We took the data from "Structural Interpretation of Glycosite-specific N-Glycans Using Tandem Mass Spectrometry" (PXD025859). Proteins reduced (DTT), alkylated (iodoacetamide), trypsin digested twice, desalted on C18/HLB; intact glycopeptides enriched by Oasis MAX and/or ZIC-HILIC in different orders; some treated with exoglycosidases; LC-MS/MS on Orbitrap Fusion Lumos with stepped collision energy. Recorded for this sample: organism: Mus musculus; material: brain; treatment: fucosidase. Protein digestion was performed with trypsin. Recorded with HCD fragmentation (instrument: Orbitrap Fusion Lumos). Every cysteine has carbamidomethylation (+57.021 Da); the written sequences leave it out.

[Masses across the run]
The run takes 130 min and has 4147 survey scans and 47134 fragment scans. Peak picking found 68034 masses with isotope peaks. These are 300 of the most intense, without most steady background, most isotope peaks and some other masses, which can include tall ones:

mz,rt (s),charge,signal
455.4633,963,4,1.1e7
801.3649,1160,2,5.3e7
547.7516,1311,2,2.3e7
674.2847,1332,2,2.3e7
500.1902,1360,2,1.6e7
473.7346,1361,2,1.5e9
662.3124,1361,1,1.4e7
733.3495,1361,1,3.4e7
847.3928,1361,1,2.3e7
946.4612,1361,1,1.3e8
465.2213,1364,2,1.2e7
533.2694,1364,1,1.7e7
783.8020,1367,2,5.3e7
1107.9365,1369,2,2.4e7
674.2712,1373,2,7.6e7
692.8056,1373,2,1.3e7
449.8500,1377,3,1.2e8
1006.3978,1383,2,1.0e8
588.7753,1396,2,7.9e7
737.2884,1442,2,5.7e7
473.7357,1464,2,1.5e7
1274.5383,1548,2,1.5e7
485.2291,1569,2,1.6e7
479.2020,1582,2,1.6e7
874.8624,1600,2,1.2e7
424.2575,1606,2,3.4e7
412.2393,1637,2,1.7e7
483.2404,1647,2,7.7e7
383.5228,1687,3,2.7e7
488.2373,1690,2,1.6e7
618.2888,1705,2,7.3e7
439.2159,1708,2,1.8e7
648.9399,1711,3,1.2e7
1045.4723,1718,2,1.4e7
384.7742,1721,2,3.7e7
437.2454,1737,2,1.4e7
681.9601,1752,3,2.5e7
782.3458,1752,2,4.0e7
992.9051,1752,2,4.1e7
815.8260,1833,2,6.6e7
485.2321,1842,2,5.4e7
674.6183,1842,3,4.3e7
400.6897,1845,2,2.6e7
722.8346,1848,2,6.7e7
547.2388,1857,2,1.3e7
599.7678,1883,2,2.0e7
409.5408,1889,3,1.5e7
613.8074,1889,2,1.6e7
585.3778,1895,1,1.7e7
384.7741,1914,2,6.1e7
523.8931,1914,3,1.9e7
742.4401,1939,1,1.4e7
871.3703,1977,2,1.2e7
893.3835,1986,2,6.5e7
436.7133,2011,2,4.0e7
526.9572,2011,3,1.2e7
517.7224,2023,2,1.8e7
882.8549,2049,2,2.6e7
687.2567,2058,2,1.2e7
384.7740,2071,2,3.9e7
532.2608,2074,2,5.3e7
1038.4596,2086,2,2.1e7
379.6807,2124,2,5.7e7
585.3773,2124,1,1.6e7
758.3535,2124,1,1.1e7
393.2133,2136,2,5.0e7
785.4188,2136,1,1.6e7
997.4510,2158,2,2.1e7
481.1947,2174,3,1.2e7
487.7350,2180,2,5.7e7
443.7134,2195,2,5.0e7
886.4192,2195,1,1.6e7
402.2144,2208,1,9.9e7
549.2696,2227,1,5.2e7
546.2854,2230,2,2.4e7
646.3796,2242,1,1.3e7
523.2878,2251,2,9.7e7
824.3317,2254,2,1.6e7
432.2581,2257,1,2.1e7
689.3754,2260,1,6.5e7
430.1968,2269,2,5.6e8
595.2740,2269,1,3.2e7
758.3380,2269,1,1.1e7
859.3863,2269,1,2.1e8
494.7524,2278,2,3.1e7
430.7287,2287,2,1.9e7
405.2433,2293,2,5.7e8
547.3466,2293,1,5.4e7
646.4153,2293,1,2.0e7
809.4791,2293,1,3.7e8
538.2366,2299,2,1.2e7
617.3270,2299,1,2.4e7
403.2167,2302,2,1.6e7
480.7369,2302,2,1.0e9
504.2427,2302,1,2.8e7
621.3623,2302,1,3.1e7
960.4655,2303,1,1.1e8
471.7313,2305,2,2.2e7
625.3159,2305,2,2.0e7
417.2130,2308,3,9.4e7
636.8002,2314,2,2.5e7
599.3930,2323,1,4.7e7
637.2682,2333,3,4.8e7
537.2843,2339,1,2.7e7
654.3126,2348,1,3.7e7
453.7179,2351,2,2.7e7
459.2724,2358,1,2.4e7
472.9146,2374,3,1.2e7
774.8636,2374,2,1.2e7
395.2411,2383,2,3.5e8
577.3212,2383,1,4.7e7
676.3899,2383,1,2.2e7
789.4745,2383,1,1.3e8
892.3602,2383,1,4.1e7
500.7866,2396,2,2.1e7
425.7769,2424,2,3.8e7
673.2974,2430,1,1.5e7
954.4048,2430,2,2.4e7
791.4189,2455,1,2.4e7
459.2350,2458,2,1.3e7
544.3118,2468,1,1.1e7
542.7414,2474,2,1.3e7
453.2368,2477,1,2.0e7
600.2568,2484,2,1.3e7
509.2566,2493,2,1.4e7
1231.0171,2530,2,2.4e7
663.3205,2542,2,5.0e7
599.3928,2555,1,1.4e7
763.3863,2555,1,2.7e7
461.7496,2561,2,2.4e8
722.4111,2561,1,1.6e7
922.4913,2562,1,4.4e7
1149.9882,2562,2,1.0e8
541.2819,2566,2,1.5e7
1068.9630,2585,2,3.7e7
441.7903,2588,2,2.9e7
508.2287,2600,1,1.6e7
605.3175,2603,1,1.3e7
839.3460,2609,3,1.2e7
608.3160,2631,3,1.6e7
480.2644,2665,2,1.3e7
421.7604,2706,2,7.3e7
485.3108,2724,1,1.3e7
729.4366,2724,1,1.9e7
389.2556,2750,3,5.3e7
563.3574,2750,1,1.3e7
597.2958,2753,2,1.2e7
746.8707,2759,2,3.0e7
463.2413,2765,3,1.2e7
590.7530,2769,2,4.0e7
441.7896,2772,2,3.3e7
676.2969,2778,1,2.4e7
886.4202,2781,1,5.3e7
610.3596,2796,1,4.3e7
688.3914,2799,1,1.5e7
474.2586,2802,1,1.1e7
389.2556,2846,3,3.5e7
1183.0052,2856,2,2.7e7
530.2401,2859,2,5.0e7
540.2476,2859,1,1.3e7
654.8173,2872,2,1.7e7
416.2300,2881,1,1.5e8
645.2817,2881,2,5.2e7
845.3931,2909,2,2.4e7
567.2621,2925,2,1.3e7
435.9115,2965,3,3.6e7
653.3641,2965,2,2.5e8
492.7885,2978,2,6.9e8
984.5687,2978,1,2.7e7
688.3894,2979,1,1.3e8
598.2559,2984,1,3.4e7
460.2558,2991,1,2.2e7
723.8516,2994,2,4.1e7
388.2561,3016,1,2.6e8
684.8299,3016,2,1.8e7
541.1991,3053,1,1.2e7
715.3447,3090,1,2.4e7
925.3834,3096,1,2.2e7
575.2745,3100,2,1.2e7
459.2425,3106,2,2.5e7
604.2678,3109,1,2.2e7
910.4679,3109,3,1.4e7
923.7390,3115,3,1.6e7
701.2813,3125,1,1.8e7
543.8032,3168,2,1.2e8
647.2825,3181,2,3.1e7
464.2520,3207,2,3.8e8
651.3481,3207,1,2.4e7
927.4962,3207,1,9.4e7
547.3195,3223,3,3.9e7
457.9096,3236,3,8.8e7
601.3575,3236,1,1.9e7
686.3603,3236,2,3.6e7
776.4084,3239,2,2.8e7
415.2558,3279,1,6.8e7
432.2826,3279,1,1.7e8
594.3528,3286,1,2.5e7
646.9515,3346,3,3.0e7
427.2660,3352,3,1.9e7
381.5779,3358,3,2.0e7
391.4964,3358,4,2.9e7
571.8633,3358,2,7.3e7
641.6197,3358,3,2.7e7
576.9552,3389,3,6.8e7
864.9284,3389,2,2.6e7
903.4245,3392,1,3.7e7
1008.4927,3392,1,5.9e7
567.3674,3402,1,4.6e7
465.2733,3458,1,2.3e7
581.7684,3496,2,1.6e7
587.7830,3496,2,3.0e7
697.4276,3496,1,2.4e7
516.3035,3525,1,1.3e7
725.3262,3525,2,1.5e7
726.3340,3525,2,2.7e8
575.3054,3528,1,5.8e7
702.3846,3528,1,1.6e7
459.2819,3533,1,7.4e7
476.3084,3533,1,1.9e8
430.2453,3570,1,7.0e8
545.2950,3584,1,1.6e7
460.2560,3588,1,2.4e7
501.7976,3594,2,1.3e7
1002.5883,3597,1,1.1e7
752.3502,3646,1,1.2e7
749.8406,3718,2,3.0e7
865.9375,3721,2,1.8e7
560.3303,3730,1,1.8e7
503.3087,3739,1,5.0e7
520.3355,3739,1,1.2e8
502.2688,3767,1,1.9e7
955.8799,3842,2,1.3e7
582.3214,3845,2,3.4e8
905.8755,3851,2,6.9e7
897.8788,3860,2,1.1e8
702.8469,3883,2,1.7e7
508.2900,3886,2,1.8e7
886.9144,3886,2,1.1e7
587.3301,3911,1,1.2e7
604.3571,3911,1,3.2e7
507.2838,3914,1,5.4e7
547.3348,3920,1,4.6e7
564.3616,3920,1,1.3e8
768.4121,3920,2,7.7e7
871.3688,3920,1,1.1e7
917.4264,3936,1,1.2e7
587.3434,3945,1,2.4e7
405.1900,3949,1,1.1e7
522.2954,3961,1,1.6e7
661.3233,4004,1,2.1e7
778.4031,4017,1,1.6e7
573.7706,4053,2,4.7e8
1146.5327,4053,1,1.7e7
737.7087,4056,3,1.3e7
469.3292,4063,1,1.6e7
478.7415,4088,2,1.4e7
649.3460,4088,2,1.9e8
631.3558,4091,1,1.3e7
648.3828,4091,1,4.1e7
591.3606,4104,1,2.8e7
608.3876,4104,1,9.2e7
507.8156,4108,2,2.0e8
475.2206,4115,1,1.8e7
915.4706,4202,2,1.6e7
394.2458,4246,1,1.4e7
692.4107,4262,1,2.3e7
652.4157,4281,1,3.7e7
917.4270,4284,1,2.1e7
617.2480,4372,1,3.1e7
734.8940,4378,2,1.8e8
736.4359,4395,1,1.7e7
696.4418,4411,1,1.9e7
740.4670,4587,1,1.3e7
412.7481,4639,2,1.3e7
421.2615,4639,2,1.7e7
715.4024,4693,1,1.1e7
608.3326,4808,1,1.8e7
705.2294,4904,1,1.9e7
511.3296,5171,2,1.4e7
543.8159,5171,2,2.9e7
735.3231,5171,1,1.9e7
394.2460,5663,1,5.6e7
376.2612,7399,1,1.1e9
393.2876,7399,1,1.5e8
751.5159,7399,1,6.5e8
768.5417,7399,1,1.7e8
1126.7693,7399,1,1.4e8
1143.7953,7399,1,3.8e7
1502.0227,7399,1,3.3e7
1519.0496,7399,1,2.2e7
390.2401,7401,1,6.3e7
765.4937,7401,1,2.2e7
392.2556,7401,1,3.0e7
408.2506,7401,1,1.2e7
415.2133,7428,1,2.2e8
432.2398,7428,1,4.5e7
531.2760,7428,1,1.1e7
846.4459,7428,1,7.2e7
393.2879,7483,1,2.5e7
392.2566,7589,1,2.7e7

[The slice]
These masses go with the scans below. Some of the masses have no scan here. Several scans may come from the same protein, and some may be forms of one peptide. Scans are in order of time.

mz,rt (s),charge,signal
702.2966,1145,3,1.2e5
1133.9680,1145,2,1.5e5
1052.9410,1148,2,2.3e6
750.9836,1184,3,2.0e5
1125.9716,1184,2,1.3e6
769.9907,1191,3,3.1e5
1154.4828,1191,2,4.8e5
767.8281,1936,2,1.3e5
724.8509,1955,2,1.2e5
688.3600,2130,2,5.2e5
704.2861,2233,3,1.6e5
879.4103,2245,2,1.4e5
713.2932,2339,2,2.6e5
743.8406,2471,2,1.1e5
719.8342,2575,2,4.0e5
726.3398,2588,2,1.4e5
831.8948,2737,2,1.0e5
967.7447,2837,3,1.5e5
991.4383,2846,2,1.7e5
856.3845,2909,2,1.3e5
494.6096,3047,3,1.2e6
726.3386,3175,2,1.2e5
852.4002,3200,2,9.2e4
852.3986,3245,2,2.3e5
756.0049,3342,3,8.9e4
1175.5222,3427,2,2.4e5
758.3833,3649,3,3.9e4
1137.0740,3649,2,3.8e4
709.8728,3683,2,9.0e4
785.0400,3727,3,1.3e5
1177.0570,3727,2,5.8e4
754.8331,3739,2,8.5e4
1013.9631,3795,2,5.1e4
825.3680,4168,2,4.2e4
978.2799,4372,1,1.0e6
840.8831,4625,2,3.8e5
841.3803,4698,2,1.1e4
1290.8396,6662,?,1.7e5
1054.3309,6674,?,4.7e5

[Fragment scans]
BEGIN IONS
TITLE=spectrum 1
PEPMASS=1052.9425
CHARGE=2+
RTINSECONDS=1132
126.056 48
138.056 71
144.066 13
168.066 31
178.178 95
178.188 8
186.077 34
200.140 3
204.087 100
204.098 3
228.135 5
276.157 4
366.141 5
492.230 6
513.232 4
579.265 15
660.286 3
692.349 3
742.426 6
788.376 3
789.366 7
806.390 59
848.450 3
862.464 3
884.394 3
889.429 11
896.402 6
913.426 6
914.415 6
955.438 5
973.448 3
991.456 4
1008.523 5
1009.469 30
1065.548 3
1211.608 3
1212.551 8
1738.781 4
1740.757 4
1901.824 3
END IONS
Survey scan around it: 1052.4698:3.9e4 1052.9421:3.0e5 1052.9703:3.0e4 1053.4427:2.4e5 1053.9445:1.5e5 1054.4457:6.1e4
Candidate peptides:
1. N(+1298.48)ISSEEK [fairly confident]
Source protein: Neural cell adhesion molecule 1 (Ncam1, P13595)
Fragment assignments: 204.087 is HexNAc | 138.056 is HexNAc fragment | 806.390 is Y0 | 186.077 is HexNAc-H2O | 168.066 is HexNAc-2H2O | 1009.469 is Y1 | 579.265 is y5 | 144.066 is HexNAc fragment | 1212.551 is Y2 | 492.230 is y4 | 366.141 is HexHexNAc | 228.135 is b2 | 276.157 is y2 | 513.232 is b5-H2O | 660.286 is b6 | 200.140 is a2 | 692.349 is y6

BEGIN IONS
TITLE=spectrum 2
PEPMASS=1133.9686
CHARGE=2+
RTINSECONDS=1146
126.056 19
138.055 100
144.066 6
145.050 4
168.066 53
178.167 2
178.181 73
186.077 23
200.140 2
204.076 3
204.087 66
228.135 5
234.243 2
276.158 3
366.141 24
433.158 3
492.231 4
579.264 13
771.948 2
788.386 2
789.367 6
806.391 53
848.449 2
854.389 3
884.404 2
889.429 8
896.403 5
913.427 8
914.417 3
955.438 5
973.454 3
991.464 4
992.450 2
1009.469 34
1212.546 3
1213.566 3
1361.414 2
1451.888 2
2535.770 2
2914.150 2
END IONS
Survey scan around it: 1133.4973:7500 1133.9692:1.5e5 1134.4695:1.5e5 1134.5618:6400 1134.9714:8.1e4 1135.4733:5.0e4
Candidate peptides:
1. N(+1460.53)ISSEEK [fairly confident]
Source protein: Neural cell adhesion molecule 1 (Ncam1, P13595)
Fragment assignments: 138.055 is HexNAc fragment | 204.087 is HexNAc | 168.066 is HexNAc-2H2O | 806.391 is Y0 | 1009.469 is Y1 | 366.141 is HexHexNAc | 186.077 is HexNAc-H2O | 579.264 is y5 | 144.066 is HexNAc fragment | 228.135 is b2 | 492.231 is y4 | 1212.546 is Y2 | 433.158 is int. SSEE | 276.158 is y2 | 200.140 is a2

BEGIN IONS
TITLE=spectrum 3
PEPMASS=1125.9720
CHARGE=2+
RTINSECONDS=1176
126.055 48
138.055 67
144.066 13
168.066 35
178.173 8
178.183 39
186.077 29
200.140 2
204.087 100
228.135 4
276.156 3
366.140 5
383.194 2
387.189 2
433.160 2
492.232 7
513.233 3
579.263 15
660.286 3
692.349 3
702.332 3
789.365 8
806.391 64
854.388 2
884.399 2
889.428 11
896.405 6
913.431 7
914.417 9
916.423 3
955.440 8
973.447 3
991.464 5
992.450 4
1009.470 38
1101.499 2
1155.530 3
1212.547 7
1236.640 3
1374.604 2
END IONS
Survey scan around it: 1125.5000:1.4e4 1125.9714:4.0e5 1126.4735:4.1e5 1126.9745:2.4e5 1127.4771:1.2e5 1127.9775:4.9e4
Candidate peptides:
1. N(+1444.53)ISSEEK [fairly confident]
Source protein: Neural cell adhesion molecule 1 (Ncam1, P13595)
Fragment assignments: 204.087 is HexNAc | 138.055 is HexNAc fragment | 806.391 is Y0 | 1009.470 is Y1 | 168.066 is HexNAc-2H2O | 186.077 is HexNAc-H2O | 579.263 is y5 | 144.066 is HexNAc fragment | 492.232 is y4 | 1212.547 is Y2 | 366.140 is HexHexNAc | 228.135 is b2 | 513.233 is b5-H2O | 1155.530 is Y1+Fuc | 692.349 is y6 | 276.156 is y2 | 660.286 is b6 | 387.189 is y3-H2O | 200.140 is a2 | 1374.604 is Y3 | 433.160 is int. SSEE

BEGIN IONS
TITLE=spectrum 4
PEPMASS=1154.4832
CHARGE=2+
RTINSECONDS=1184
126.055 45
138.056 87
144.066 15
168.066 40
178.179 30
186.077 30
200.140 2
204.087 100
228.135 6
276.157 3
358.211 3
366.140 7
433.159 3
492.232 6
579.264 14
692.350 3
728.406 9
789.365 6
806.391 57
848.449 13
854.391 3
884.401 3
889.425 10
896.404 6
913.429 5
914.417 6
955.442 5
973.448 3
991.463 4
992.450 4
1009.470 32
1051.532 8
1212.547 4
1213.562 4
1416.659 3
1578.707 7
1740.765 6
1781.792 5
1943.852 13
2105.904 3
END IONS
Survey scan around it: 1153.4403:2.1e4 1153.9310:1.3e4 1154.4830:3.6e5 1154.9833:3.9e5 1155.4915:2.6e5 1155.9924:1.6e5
Candidate peptides:
1. N(+1501.56)ISSEEK [fairly confident]
Source protein: Neural cell adhesion molecule 1 (Ncam1, P13595)
Fragment assignments: 204.087 is HexNAc | 138.056 is HexNAc fragment | 806.391 is Y0 | 168.066 is HexNAc-2H2O | 1009.470 is Y1 | 186.077 is HexNAc-H2O | 144.066 is HexNAc fragment | 579.264 is y5 | 366.140 is HexHexNAc | 228.135 is b2 | 492.232 is y4 | 1212.547 is Y2 | 433.159 is int. SSEE | 276.157 is y2 | 692.350 is y6 | 200.140 is a2

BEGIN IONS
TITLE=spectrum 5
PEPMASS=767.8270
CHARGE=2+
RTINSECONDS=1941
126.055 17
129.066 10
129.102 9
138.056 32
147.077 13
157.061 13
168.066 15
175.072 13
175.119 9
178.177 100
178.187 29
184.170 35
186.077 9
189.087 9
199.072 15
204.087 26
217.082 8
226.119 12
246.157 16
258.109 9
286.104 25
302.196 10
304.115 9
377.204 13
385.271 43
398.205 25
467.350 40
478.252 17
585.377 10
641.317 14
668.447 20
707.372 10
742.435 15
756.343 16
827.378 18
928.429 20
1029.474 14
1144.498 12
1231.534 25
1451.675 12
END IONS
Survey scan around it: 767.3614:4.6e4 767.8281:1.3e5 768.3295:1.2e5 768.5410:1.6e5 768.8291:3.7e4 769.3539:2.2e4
Candidate peptides:
1. SSESDTTADYTTEK [confident]
Source protein: Serine/threonine-protein kinase PAK 5 (Pak5, Q8C015)
Fragment assignments: 286.104 is b3-H2O | 1231.534 is y11 | 928.429 is y8 | 827.378 is y7 | 478.252 is y4 | 756.343 is y6 | 1029.474 is y9 | 641.317 is y5 | 377.204 is y3 | 147.077 is a2 | 175.072 is b2 | 157.061 is b2-H2O | 1144.498 is y10 | 129.102 is y1-H2O | 304.115 is b3

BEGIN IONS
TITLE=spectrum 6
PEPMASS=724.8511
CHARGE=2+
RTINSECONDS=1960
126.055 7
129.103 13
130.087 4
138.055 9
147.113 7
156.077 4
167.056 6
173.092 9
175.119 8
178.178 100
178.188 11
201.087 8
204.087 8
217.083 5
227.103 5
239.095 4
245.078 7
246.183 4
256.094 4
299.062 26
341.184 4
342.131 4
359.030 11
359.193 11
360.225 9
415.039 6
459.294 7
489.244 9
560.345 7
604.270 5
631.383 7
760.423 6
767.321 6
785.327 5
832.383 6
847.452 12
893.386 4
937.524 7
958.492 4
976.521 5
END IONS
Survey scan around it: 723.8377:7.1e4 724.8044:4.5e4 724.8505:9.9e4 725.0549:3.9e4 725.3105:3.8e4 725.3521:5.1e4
Candidate peptides:
1. AEDGTQSEATVNVK [confident]
Source protein: Neural cell adhesion molecule 1 (Ncam1, P13595)
Fragment assignments: 129.103 is y1-H2O | 847.452 is y8 | 360.225 is y3 | 173.092 is a2 | 201.087 is b2 | 560.345 is y5 | 459.294 is y4 | 147.113 is y1 | 631.383 is y6 | 760.423 is y7 | 130.087 is y1-NH3 | 958.492 is y9-NH3 | 246.183 is y2

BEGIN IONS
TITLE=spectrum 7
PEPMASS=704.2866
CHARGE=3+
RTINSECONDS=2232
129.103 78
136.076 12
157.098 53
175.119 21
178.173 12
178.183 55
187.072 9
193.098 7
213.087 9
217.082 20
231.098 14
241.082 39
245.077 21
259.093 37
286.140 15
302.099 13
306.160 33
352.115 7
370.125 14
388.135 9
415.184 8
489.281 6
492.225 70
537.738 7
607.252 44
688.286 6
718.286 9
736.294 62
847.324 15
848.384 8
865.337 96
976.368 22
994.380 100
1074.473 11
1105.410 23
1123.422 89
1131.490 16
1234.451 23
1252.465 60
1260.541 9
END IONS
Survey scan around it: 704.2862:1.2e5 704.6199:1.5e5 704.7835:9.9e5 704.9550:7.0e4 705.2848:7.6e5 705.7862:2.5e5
Candidate peptides:
1. DEGYEAADEGPEDEDGEKR [fairly confident]
Source protein: Protein spire homolog 1 (Spire1, Q52KF3)
Fragment assignments: 175.119 is y1 | 245.077 is b2 | 217.082 is a2 | 1131.490 is y10 | 302.099 is b3 | 136.076 is Y immonium | 1074.473 is y9 | 1260.541 is y11 | 848.384 is y7 | 537.738 is y9++ | 489.281 is y4 | 688.286 is y12++

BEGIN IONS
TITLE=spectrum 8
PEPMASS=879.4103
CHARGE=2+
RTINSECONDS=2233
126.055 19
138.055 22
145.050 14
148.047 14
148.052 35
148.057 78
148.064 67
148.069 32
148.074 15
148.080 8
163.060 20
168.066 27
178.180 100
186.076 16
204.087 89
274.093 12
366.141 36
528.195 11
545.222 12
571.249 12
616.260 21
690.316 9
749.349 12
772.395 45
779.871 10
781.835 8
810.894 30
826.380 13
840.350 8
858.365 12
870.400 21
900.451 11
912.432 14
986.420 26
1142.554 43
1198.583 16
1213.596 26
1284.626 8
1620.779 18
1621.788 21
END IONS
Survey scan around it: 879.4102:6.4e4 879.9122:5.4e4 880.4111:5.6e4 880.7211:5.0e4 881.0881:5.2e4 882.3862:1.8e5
Candidate peptides:
1. DAGETAAGGGAQPSGQDLR [fairly confident]
Source protein: Tubby protein (Tub, P50586)
Fragment assignments: 772.395 is y7 | 1142.554 is y12 | 986.420 is b12 | 1213.596 is y13 | 870.400 is parent-H2O++ | 616.260 is b7 | 749.349 is y16-NH3++ | 858.365 is b11 | 545.222 is b6 | 900.451 is y8 | 1284.626 is y14 | 840.350 is b11-H2O

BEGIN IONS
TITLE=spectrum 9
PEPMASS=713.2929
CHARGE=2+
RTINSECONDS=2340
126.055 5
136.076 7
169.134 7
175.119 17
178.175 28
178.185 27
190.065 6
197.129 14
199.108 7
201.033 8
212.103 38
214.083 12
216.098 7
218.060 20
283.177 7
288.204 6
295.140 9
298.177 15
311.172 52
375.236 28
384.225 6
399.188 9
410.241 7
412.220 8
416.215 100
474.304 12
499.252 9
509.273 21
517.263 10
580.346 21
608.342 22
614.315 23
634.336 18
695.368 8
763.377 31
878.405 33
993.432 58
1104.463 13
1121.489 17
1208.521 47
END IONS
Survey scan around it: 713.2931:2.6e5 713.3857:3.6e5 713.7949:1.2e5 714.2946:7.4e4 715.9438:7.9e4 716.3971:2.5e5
Candidate peptides:
1. GCSQDDECVSLR [confident]
Source protein: Disks large-associated protein 1 (Dlgap1, Q9D415)
Fragment assignments: 993.432 is y8 | 1208.521 is y10 | 878.405 is y7 | 763.377 is y6 | 375.236 is y3 | 218.060 is b2 | 634.336 is y5 | 1121.489 is y9 | 175.119 is y1 | 1104.463 is y9-NH3 | 474.304 is y4 | 190.065 is a2 | 288.204 is y2

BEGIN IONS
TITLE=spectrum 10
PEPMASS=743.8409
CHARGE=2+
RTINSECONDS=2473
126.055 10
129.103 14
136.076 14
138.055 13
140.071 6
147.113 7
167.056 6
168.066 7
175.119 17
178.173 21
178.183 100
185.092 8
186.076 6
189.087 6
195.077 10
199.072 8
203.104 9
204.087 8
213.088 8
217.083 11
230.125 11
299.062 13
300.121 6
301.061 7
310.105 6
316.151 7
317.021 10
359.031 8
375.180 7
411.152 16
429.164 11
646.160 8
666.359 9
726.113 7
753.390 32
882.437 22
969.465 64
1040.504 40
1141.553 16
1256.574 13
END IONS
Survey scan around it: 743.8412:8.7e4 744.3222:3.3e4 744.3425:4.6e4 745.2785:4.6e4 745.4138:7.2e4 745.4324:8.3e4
Candidate peptides:
1. ETDTASESSYQLR [confident]
Source protein: Synaptotagmin-like protein 2 (Sytl2, Q99N50)
Fragment assignments: 969.465 is y8 | 1040.504 is y9 | 753.390 is y6 | 882.437 is y7 | 175.119 is y1 | 1141.553 is y10 | 136.076 is Y immonium | 1256.574 is y11 | 217.083 is int. TD | 429.164 is b4-H2O | 666.359 is y5 | 203.104 is a2 | 199.072 is int. TD-H2O | 213.088 is b2-H2O | 189.087 is int. TD-CO

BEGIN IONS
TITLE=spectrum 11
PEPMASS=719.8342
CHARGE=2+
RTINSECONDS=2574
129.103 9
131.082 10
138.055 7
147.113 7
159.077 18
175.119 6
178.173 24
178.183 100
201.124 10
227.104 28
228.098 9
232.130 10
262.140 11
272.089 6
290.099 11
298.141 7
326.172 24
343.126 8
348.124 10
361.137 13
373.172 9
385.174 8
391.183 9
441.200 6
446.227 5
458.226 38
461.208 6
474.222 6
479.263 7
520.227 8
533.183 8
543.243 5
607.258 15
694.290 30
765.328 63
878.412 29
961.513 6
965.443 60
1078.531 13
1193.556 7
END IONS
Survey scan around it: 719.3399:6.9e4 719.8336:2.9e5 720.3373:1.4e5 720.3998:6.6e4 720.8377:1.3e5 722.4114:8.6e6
Candidate peptides:
1. ASSDLSIASSEEDK [confident]
Source protein: STE20-like serine/threonine-protein kinase (Slk, O54988)
Fragment assignments: 765.328 is y7 | 965.443 is y9 | 694.290 is y6 | 878.412 is y8 | 159.077 is b2 | 607.258 is y5 | 1078.531 is y10 | 361.137 is b4 | 290.099 is int. SSD | 262.140 is y2 | 201.124 is int. LS | 131.082 is a2 | 228.098 is b3-H2O | 129.103 is y1-H2O | 391.183 is y3 | 373.172 is y3-H2O | 520.227 is y4 | 343.126 is b4-H2O | 147.113 is y1 | 1193.556 is y11 | 272.089 is int. SSD-H2O | 474.222 is b5 | 446.227 is a5 | 543.243 is b6-H2O

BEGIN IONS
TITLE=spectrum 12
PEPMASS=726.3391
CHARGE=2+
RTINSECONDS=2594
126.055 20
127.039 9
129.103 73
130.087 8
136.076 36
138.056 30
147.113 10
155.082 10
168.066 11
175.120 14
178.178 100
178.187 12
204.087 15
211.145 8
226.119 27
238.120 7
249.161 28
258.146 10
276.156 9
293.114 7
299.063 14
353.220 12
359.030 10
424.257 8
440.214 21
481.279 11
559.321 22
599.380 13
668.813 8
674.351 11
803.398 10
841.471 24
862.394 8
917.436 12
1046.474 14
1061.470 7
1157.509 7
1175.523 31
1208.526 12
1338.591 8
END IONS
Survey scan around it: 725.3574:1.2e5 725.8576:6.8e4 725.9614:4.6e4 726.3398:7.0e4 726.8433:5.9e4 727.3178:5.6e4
Candidate peptides:
1. LYEENEDGEVVR [confident]
Source protein: Vesicular inhibitory amino acid transporter (Slc32a1, O35633)
Fragment assignments: 136.076 is Y immonium | 1175.523 is y10 | 249.161 is a2 | 559.321 is y5 | 1046.474 is y9 | 175.120 is y1 | 917.436 is y8 | 674.351 is y6 | 803.398 is y7 | 1338.591 is y11 | 1157.509 is y10-H2O

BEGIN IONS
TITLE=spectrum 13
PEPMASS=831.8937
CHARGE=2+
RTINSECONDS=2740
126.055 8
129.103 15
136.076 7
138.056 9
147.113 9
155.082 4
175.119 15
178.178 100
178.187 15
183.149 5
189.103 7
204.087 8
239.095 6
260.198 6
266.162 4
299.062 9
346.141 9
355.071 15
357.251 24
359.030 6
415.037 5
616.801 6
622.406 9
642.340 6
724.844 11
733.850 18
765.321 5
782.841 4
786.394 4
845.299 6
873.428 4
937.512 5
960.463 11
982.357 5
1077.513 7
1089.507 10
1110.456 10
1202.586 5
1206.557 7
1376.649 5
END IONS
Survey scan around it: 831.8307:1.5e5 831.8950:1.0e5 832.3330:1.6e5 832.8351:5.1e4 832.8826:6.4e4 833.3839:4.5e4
Candidate peptides:
1. ASQSSLESSSGPPCIR [fairly confident]
Source protein: Regulating synaptic membrane exocytosis protein 1 (Rims1, Q99NE5)
Fragment assignments: 175.119 is y1 | 960.463 is y9 | 1089.507 is y10 | 642.340 is y5 | 1376.649 is y13 | 1202.586 is y11 | 873.428 is y8 | 786.394 is y7

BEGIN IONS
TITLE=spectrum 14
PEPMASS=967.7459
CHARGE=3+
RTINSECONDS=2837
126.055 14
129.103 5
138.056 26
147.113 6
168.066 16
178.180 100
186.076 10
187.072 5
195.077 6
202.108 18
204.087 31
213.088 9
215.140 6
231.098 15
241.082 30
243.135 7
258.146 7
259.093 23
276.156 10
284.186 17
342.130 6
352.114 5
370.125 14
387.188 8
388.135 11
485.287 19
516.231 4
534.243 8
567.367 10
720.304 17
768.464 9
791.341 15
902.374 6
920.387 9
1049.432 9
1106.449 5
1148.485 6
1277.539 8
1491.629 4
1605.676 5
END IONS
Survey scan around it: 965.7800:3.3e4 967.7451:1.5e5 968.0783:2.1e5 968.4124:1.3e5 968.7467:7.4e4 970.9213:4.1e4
Candidate peptides:
1. EEELEETGNQHNDVEVEEAGEEEEK [confident]
Source protein: Pinin (Pnn, O35691)
Fragment assignments: 241.082 is b2-H2O | 259.093 is b2 | 720.304 is y6 | 791.341 is y7 | 231.098 is a2 | 370.125 is b3-H2O | 388.135 is b3 | 276.156 is y2 | 920.387 is y8 | 1049.432 is y9 | 387.188 is y3-H2O | 1277.539 is y11 | 534.243 is y4 | 258.146 is y2-H2O | 147.113 is y1 | 1148.485 is y10 | 902.374 is y8-H2O | 129.103 is y1-H2O | 1605.676 is y14 | 516.231 is y4-H2O | 1491.629 is y13

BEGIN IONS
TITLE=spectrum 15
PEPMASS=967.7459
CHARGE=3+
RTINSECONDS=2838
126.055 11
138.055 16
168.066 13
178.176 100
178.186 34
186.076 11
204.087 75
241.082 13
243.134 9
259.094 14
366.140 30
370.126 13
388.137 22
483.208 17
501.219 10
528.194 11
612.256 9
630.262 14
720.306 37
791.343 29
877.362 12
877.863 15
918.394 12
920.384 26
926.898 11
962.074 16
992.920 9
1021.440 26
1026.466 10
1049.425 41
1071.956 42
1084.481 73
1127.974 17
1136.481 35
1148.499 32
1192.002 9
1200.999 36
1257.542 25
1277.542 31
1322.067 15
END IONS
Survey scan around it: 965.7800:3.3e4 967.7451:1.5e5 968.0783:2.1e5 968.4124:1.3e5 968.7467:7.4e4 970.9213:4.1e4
The same precursor as scan 14 and at about the same time. The peaks in common include scan 14's b2, b3, y6, y7, y8, y9, y10 and y11.
Candidate peptides:
1. EEELEETGNQHNDVEVEEAGEEEEK [confident]
Source protein: Pinin (Pnn, O35691)
Fragment assignments: 1071.956 is y19++ | 1049.425 is y9 | 720.306 is y6 | 1200.999 is y21++ | 1136.481 is y20++ | 1148.499 is y10 | 1277.542 is y11 | 791.343 is y7 | 920.384 is y8 | 1021.440 is y18++ | 1257.542 is y22++ | 388.137 is b3 | 483.208 is b4-H2O | 1127.974 is y20-NH3++ | 962.074 is parent-NH3+++ | 877.863 is b15++ isotope | 1322.067 is y23++ | 630.262 is b5 | 259.094 is b2 | 370.126 is b3-H2O | 241.082 is b2-H2O | 877.362 is b15++ | 926.898 is b16++ | 501.219 is b4 | 243.134 is int. EL | 992.920 is y17++ | 612.256 is b5-H2O | 1192.002 is y21-H2O++

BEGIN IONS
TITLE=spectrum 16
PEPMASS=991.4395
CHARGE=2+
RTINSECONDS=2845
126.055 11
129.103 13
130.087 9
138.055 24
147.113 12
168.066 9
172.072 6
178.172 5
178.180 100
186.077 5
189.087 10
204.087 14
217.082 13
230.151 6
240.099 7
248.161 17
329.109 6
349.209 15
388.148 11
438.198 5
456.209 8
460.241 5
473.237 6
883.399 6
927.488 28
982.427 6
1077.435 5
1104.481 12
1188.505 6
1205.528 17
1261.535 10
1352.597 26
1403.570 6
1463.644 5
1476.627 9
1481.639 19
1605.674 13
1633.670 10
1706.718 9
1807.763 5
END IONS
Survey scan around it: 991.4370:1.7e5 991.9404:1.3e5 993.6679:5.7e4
Candidate peptides:
1. SENGLEFTSSGSANTETTK and a sodium ion in place of a proton (+21.982 Da), position not fixed by the fragments [fairly confident]
Source protein: Non-selective voltage-gated ion channel VDAC1 (Vdac1, Q60932)
Fragment assignments: 1352.597 is y13 | 1481.639 is y14 | 248.161 is y2 | 1205.528 is y12 | 349.209 is y3 | 129.103 is y1-H2O | 1605.674 is a16 | 217.082 is b2 | 147.113 is y1 | 1104.481 is y11 | 388.148 is b4 | 189.087 is a2 | 1633.670 is b16 | 130.087 is y1-NH3 | 1188.505 is y12-NH3 | 883.399 is y17++ | 982.427 is parent-H2O++ | 230.151 is y2-H2O

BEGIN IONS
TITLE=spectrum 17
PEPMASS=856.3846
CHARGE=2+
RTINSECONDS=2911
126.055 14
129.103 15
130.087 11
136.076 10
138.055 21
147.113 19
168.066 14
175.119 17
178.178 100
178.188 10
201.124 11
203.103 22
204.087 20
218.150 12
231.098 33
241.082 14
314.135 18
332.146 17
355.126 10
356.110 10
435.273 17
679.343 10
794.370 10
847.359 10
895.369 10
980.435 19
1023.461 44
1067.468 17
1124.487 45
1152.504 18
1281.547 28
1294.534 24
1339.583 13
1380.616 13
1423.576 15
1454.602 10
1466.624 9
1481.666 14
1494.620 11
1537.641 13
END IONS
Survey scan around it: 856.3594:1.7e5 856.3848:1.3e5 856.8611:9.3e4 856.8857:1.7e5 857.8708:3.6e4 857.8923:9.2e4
Candidate peptides:
1. TETVEEPLEEDEAAK with a sodium ion in place of a proton (+21.982 Da); the site is not settled [fairly confident]
Source protein: Endoplasmin (Hsp90b1, P08113)
Fragment assignments: 1023.461 is y9 | 231.098 is b2 | 1281.547 is y11 | 1294.534 is b11 | 203.103 is a2 | 147.113 is y1 | 314.135 is b3-H2O | 1152.504 is y10 | 332.146 is b3 | 1423.576 is b12 | 129.103 is y1-H2O | 1481.666 is y13 | 1380.616 is y12 | 218.150 is y2 | 130.087 is y1-NH3 | 201.124 is y2-NH3 | 1494.620 is b13 | 1466.624 is a13

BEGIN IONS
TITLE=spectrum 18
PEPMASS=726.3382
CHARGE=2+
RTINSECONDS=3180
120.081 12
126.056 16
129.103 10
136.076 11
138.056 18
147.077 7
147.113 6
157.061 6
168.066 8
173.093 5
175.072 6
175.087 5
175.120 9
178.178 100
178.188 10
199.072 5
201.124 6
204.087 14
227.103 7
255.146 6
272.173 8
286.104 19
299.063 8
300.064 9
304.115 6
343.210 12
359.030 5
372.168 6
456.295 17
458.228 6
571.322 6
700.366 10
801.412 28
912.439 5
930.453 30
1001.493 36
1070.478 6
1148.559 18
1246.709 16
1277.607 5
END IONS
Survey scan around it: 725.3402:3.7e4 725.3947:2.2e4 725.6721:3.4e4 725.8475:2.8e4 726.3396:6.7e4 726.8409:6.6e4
Candidate peptides:
1. SSEFAETEDIAPR [confident]
Source protein: Unconventional myosin-Va (Myo5a, Q99104)
Fragment assignments: 1001.493 is y9 | 930.453 is y8 | 801.412 is y7 | 286.104 is b3-H2O | 1148.559 is y10 | 456.295 is y4 | 343.210 is y3 | 120.081 is F immonium | 700.366 is y6 | 175.120 is y1 | 272.173 is y2 | 147.077 is a2 | 255.146 is y2-NH3 | 157.061 is b2-H2O | 175.072 is b2 | 304.115 is b3 | 571.322 is y5 | 1277.607 is y11 | 912.439 is y8-H2O

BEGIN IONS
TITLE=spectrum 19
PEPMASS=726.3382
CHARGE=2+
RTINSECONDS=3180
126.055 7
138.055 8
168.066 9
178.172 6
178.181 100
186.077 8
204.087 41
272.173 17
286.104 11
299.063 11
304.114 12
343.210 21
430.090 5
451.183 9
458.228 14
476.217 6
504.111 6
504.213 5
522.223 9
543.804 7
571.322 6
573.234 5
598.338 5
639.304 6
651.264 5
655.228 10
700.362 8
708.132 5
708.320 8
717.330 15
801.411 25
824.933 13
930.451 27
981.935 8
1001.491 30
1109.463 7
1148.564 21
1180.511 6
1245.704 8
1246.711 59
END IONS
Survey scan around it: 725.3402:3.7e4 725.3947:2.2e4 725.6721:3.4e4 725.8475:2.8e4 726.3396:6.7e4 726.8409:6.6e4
The same precursor as scan 18 and at about the same time. Shared peaks include that scan's y2, y3, y5, y6, y7, y8, y9 and y10.
Candidate peptides:
1. SSEFAETEDIAPR [confident]
Source protein: Unconventional myosin-Va (Myo5a, Q99104)
Fragment assignments: 1001.491 is y9 | 930.451 is y8 | 801.411 is y7 | 1148.564 is y10 | 343.210 is y3 | 272.173 is y2 | 717.330 is parent-H2O++ | 304.114 is b3 | 286.104 is b3-H2O | 451.183 is b4 | 522.223 is b5 | 700.362 is y6 | 1109.463 is b10 | 1180.511 is b11 | 639.304 is y11++ | 571.322 is y5 | 651.264 is b6 | 504.213 is b5-H2O

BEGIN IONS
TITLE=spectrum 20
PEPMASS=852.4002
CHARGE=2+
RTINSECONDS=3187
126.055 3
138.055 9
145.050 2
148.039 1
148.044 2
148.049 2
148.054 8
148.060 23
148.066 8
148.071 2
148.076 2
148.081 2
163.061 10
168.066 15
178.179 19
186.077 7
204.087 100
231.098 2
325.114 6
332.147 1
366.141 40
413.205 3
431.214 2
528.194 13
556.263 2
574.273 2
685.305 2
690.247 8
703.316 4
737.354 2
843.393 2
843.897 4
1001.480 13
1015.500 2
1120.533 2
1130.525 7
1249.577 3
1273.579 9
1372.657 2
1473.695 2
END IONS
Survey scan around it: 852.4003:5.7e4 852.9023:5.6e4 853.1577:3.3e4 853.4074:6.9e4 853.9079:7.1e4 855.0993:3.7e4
Candidate peptides:
1. TETVE(+14.02)EPLEEDEAAK [tentative]
Source protein: Endoplasmin (Hsp90b1, P08113), if the peptide is right
Fragment assignments: 1001.480 is y9 | 1273.579 is y11 | 1130.525 is y10 | 843.897 is parent-H2O++ isotope | 703.316 is b6 | 413.205 is b4-H2O | 231.098 is b2 | 685.305 is b6-H2O | 556.263 is b5-H2O | 431.214 is b4 | 1473.695 is y13 | 843.393 is parent-H2O++ | 737.354 is y13++ | 574.273 is b5 | 1372.657 is y12 | 332.147 is b3

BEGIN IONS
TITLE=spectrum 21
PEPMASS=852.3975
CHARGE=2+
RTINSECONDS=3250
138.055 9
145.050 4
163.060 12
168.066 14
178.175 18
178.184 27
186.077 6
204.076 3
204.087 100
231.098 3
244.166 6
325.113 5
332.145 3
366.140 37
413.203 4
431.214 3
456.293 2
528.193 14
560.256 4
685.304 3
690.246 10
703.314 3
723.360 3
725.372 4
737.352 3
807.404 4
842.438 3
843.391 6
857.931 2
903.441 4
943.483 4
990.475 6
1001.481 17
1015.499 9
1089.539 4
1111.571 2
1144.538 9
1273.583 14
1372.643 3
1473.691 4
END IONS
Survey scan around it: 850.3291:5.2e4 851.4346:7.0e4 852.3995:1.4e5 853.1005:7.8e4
Candidate peptides:
1. TETVEE(+14.02)PLEEDEAAK [tentative]
Source protein: Endoplasmin (Hsp90b1, P08113), if the peptide is right
Fragment assignments: 1001.481 is y9 | 1273.583 is y11 | 1144.538 is y10 | 843.391 is parent-H2O++ | 1473.691 is y13 | 560.256 is b5 | 413.203 is b4-H2O | 737.352 is y13++ | 332.145 is b3 | 231.098 is b2 | 1372.643 is y12 | 685.304 is b6-H2O | 431.214 is b4 | 703.314 is b6

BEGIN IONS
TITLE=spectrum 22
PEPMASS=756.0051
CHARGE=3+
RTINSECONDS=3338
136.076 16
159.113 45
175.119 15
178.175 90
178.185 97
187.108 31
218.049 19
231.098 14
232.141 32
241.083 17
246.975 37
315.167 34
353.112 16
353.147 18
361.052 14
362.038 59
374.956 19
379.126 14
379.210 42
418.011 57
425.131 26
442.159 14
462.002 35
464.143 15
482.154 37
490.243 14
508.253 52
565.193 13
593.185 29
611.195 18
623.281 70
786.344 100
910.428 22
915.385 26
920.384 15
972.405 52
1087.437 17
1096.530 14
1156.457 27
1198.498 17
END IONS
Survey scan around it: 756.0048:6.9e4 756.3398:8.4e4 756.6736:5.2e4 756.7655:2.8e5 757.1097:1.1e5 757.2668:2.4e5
Candidate peptides:
1. SVQLPNDDAQFDASHYDSEK [tentative]
Source protein: Histone-binding protein RBBP4 (Rbbp4, Q60972), if the peptide is right
Fragment assignments: 159.113 is a2 | 315.167 is b3 | 187.108 is b2 | 1198.498 is y10 | 136.076 is Y immonium | 231.098 is y4-NH3++

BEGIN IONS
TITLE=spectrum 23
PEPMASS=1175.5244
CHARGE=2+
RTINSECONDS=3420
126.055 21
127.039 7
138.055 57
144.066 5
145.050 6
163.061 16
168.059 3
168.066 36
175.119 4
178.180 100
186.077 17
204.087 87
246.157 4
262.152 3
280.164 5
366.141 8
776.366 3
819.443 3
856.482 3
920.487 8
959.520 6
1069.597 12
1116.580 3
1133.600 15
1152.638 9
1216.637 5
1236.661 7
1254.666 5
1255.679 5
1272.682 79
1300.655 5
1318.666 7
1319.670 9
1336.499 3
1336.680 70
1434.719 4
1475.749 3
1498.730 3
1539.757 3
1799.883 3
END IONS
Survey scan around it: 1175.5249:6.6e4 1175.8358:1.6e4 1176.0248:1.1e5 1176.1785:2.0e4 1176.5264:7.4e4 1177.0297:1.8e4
Candidate peptides:
1. DGEDLDSQGDGSSQPDTISIASR [tentative]
Source protein: Triple functional domain protein (Trio, Q0KL02), if the peptide is right
Fragment assignments: 1319.670 is y13 isotope | 1318.666 is y13 | 959.520 is y9 | 1300.655 is y13-H2O | 175.119 is y1 | 262.152 is y2

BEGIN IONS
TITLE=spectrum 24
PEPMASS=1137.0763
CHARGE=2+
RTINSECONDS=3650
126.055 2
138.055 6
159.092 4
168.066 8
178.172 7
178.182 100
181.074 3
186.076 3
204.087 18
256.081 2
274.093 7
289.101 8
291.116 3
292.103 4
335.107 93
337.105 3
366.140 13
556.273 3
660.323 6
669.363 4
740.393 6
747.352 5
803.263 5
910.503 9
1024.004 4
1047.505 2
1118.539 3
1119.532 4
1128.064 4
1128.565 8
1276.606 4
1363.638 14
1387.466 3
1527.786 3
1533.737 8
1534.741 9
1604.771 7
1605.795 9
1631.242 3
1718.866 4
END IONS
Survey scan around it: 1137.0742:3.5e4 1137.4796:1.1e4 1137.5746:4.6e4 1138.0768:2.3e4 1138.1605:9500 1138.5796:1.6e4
Candidate peptides:
1. QVQEAIAGISSAAQATSPTDEAK [fairly confident]
Source protein: Catenin alpha-2 (Ctnna2, Q61301)
Fragment assignments: 1363.638 is y14 | 1534.741 is y16 isotope | 910.503 is b9 | 1533.737 is y16 | 1128.565 is parent-NH3++ | 1604.771 is y17 | 660.323 is y6 | 740.393 is b7 | 747.352 is y7 | 1128.064 is parent-H2O++ | 669.363 is b6 | 1276.606 is y13 | 556.273 is b5 | 1118.539 is y11 | 1047.505 is y10

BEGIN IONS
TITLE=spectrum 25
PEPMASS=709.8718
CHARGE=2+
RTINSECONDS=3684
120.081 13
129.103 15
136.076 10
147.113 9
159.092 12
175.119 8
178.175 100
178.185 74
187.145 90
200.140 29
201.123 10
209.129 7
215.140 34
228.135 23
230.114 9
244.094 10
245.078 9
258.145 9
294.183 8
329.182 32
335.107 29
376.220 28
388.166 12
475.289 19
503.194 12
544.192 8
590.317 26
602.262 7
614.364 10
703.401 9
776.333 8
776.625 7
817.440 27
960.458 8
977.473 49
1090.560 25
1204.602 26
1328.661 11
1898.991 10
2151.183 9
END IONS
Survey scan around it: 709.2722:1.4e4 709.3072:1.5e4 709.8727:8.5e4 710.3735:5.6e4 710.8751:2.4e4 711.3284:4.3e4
Candidate peptides:
1. TLNLCNIDVTQK [confident]
Source protein: Isoform A1-I of V-type proton ATPase 116 kDa subunit a 1 (Atp6v0a1, Q9Z1G4-2) (or a close relative)
Fragment assignments: 187.145 is a2 | 977.473 is y8 | 215.140 is b2 | 329.182 is b3 | 200.140 is int. LN-CO | 376.220 is y3 | 817.440 is y7 | 1204.602 is y10 | 590.317 is y5 | 1090.560 is y9 | 228.135 is int. LN | 475.289 is y4 | 129.103 is y1-H2O | 388.166 is int. NLC | 503.194 is int. CNID | 201.123 is int. VT | 258.145 is y2-NH3 | 147.113 is y1 | 230.114 is int. TQ | 703.401 is y6

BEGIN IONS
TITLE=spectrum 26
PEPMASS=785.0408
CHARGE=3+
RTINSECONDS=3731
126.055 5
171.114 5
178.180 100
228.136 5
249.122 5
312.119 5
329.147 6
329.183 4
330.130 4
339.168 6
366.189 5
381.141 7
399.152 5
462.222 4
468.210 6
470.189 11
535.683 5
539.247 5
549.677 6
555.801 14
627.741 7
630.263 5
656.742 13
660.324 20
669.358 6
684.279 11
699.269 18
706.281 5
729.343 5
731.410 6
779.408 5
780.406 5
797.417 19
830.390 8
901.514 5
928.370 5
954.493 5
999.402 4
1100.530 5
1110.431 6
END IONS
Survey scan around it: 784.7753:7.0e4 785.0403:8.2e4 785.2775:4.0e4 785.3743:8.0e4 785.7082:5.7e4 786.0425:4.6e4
Candidate peptides:
1. QVQEAIAGISSAAQATS(+79.97)PTDEAK [fairly confident]
Source protein: Catenin alpha-2 (Ctnna2, Q61301)
Fragment assignments: 660.324 is y6 | 797.417 is b8 | 830.390 is y8-H3PO4 | 339.168 is b3-NH3 | 468.210 is b4-NH3 | 329.147 is int. QEA | 669.358 is b6 | 1110.431 is y10-NH3 | 228.136 is b2 | 539.247 is b5-NH3 | 729.343 is y7-H3PO4 | 1100.530 is y11-H3PO4 | 928.370 is y8 | 779.408 is b8-H2O | 329.183 is y3-H2O | 462.222 is y4 | 999.402 is y9

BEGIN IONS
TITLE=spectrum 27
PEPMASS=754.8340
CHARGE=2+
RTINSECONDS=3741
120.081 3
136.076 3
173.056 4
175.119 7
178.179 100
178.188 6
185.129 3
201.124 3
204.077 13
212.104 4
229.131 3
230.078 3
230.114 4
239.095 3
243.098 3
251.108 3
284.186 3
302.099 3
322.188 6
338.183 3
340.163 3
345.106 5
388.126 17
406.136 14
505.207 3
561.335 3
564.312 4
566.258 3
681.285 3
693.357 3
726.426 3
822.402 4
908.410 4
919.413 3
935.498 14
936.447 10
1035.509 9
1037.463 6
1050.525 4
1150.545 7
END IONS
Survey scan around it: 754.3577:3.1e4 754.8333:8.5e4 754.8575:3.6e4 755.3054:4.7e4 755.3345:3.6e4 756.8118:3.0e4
Candidate peptides:
1. DGDGEVNEEEFLR [confident]
Source protein: Centrin-1 (CETN1, Q12798, Homo sapiens)
Fragment assignments: 936.447 is y7 | 1035.509 is y8 | 175.119 is y1 | 345.106 is b4 | 822.402 is y6 | 564.312 is y4 | 173.056 is b2 | 693.357 is y5 | 120.081 is F immonium | 919.413 is y7-NH3

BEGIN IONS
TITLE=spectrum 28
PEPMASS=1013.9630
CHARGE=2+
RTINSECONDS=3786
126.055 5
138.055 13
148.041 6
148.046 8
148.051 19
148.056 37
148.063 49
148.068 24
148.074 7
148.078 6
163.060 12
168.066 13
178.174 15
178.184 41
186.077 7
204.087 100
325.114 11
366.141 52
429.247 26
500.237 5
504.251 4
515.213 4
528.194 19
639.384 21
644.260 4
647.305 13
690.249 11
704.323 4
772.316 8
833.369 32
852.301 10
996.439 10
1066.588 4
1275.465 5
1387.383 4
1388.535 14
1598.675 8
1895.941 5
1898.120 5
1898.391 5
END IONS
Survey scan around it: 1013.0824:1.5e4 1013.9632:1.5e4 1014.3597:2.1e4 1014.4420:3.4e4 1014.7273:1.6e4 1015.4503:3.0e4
Candidate peptides:
1. EEDEEEEAENALPIPANK [tentative]
Source protein: STE20-like serine/threonine-protein kinase (Slk, O54988), if the peptide is right
Fragment assignments: 429.247 is y4 | 639.384 is y6 | 1388.535 is b12 | 1598.675 is b14 | 1275.465 is b11 | 1066.588 is y10

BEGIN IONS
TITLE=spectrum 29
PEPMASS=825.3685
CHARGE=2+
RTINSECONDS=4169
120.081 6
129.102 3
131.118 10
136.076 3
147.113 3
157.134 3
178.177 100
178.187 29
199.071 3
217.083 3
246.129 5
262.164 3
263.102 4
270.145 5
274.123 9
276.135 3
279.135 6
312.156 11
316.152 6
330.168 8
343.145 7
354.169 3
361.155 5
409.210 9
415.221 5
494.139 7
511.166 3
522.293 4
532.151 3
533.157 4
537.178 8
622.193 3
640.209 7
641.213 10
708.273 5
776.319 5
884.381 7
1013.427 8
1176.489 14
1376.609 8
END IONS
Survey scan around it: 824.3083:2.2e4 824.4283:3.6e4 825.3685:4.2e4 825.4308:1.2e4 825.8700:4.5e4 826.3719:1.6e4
Candidate peptides:
1. LCSLYESDCIFDK [confident]
Source protein: Serine/threonine-protein phosphatase 2A 55 kDa regulatory subunit B gamma isoform (Ppp2r2c, Q8BG02)
Fragment assignments: 1176.489 is y9 | 274.123 is b2 | 409.210 is y3 | 1013.427 is y8 | 1376.609 is y11 | 343.145 is b3-H2O | 884.381 is y7 | 120.081 is F immonium | 246.129 is a2 | 361.155 is b3 | 522.293 is y4 | 147.113 is y1 | 136.076 is Y immonium | 129.102 is y1-H2O

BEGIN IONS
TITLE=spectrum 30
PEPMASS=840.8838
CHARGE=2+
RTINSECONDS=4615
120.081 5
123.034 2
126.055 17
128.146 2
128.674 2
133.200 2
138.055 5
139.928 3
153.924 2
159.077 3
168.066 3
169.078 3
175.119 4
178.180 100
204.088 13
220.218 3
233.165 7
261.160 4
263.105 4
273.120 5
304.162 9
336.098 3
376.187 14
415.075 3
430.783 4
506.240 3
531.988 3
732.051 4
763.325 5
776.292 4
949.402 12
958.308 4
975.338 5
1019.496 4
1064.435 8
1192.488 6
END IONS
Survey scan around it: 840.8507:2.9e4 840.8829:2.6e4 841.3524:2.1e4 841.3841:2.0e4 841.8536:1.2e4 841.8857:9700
Candidate peptides:
1. IFDLQDWSQEDER [confident]
Source protein: Succinate--CoA ligase [ADP-forming] subunit beta, mitochondrial (Sucla2, Q9Z2I9)
Fragment assignments: 376.187 is b3 | 949.402 is y7 | 304.162 is y2 | 1064.435 is y8 | 233.165 is a2 | 1192.488 is y9 | 120.081 is F immonium | 763.325 is y6 | 261.160 is b2 | 175.119 is y1

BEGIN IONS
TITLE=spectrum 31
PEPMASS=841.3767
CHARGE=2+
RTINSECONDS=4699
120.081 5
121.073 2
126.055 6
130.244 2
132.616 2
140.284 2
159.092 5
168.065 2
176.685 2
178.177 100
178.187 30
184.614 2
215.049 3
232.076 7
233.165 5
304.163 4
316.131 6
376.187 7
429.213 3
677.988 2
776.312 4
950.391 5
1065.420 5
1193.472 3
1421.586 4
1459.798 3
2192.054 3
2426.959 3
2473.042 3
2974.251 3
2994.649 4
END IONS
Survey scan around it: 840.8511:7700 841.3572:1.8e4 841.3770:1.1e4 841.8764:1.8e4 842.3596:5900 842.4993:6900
Against scan 30, this peptide measures about 0.99 Da heavier. The peaks in common include that scan's b3 and y2. Shifted by that mass: scan 30's y7 to 950.391, y8 to 1065.420, y9 to 1193.472.
Candidate peptides:
1. IFDLQDWSQ(+0.98)EDER [fairly confident]
Source protein: Succinate--CoA ligase [ADP-forming] subunit beta, mitochondrial (Sucla2, Q9Z2I9)
Fragment assignments: 376.187 is b3 | 233.165 is a2 | 159.092 is W immonium | 1065.420 is y8 | 120.081 is F immonium | 950.391 is y7 | 304.163 is y2 | 1421.586 is y11 | 776.312 is y12-NH3++ | 1193.472 is y9

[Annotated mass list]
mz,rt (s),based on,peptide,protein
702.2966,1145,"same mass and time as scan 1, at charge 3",N(+1298.48)ISSEEK,Ncam1
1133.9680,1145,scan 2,N(+1460.53)ISSEEK,Ncam1
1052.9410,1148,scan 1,N(+1298.48)ISSEEK,Ncam1
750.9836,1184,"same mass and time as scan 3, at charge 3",N(+1444.53)ISSEEK,Ncam1
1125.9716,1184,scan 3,N(+1444.53)ISSEEK,Ncam1
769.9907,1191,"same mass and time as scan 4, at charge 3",N(+1501.56)ISSEEK,Ncam1
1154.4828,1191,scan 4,N(+1501.56)ISSEEK,Ncam1
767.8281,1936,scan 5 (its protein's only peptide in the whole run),SSESDTTADYTTEK,Pak5 (rests on one peptide)
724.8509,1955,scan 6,AEDGTQSEATVNVK,Ncam1
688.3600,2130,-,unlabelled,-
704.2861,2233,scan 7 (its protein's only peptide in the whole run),DEGYEAADEGPEDEDGEKR,Spire1 (rests on one peptide)
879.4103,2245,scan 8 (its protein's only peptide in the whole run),DAGETAAGGGAQPSGQDLR,Tub (rests on one peptide)
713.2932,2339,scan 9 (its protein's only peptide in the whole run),GCSQDDECVSLR,Dlgap1 (rests on one peptide)
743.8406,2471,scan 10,ETDTASESSYQLR,Sytl2
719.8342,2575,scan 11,ASSDLSIASSEEDK,Slk
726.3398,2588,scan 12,LYEENEDGEVVR,Slc32a1
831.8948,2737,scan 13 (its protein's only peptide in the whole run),ASQSSLESSSGPPCIR,Rims1 (rests on one peptide)
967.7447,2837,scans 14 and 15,EEELEETGNQHNDVEVEEAGEEEEK,Pnn
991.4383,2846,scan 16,SENGLEFTSSGSANTETTK + a sodium ion in place of a proton (+21.982 Da) (site open),Vdac1
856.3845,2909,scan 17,TETVEEPLEEDEAAK + a sodium ion in place of a proton (+21.982 Da) (site open),Hsp90b1
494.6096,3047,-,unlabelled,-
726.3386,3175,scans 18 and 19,SSEFAETEDIAPR,Myo5a
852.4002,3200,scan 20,TETVE(+14.02)EPLEEDEAAK (only a guess),"Hsp90b1, if the peptide is right"
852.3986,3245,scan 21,TETVEE(+14.02)PLEEDEAAK (only a guess),"Hsp90b1, if the peptide is right"
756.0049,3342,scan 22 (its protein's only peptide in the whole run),SVQLPNDDAQFDASHYDSEK (only a guess),"Rbbp4, if the peptide is right (rests on one peptide)"
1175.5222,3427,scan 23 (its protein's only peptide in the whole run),DGEDLDSQGDGSSQPDTISIASR (uncertain),"Trio, if the peptide is right (rests on one peptide)"
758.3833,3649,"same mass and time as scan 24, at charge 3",QVQEAIAGISSAAQATSPTDEAK,Ctnna2
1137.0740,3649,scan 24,QVQEAIAGISSAAQATSPTDEAK,Ctnna2
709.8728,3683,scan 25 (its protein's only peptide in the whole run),TLNLCNIDVTQK,Atp6v0a1 (or a close relative) (rests on one peptide)
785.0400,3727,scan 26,QVQEAIAGISSAAQATS(+79.97)PTDEAK,Ctnna2
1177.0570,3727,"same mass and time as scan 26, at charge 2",QVQEAIAGISSAAQATS(+79.97)PTDEAK,Ctnna2
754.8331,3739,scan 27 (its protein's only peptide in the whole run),DGDGEVNEEEFLR,CETN1 (rests on one peptide)
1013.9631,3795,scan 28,EEDEEEEAENALPIPANK (uncertain),"Slk, if the peptide is right"
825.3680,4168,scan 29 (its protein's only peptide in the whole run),LCSLYESDCIFDK,Ppp2r2c (rests on one peptide)
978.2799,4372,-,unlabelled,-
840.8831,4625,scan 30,IFDLQDWSQEDER,Sucla2
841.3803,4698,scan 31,IFDLQDWSQ(+0.98)EDER,Sucla2
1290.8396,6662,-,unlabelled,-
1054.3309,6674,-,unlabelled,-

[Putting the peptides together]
- Scans 1, 2, 3, 4 and 6: 2 peptides of Neural cell adhesion molecule 1 (Ncam1, P13595). These scans cover residues 100-113 and 348-354 of its 1115 residues.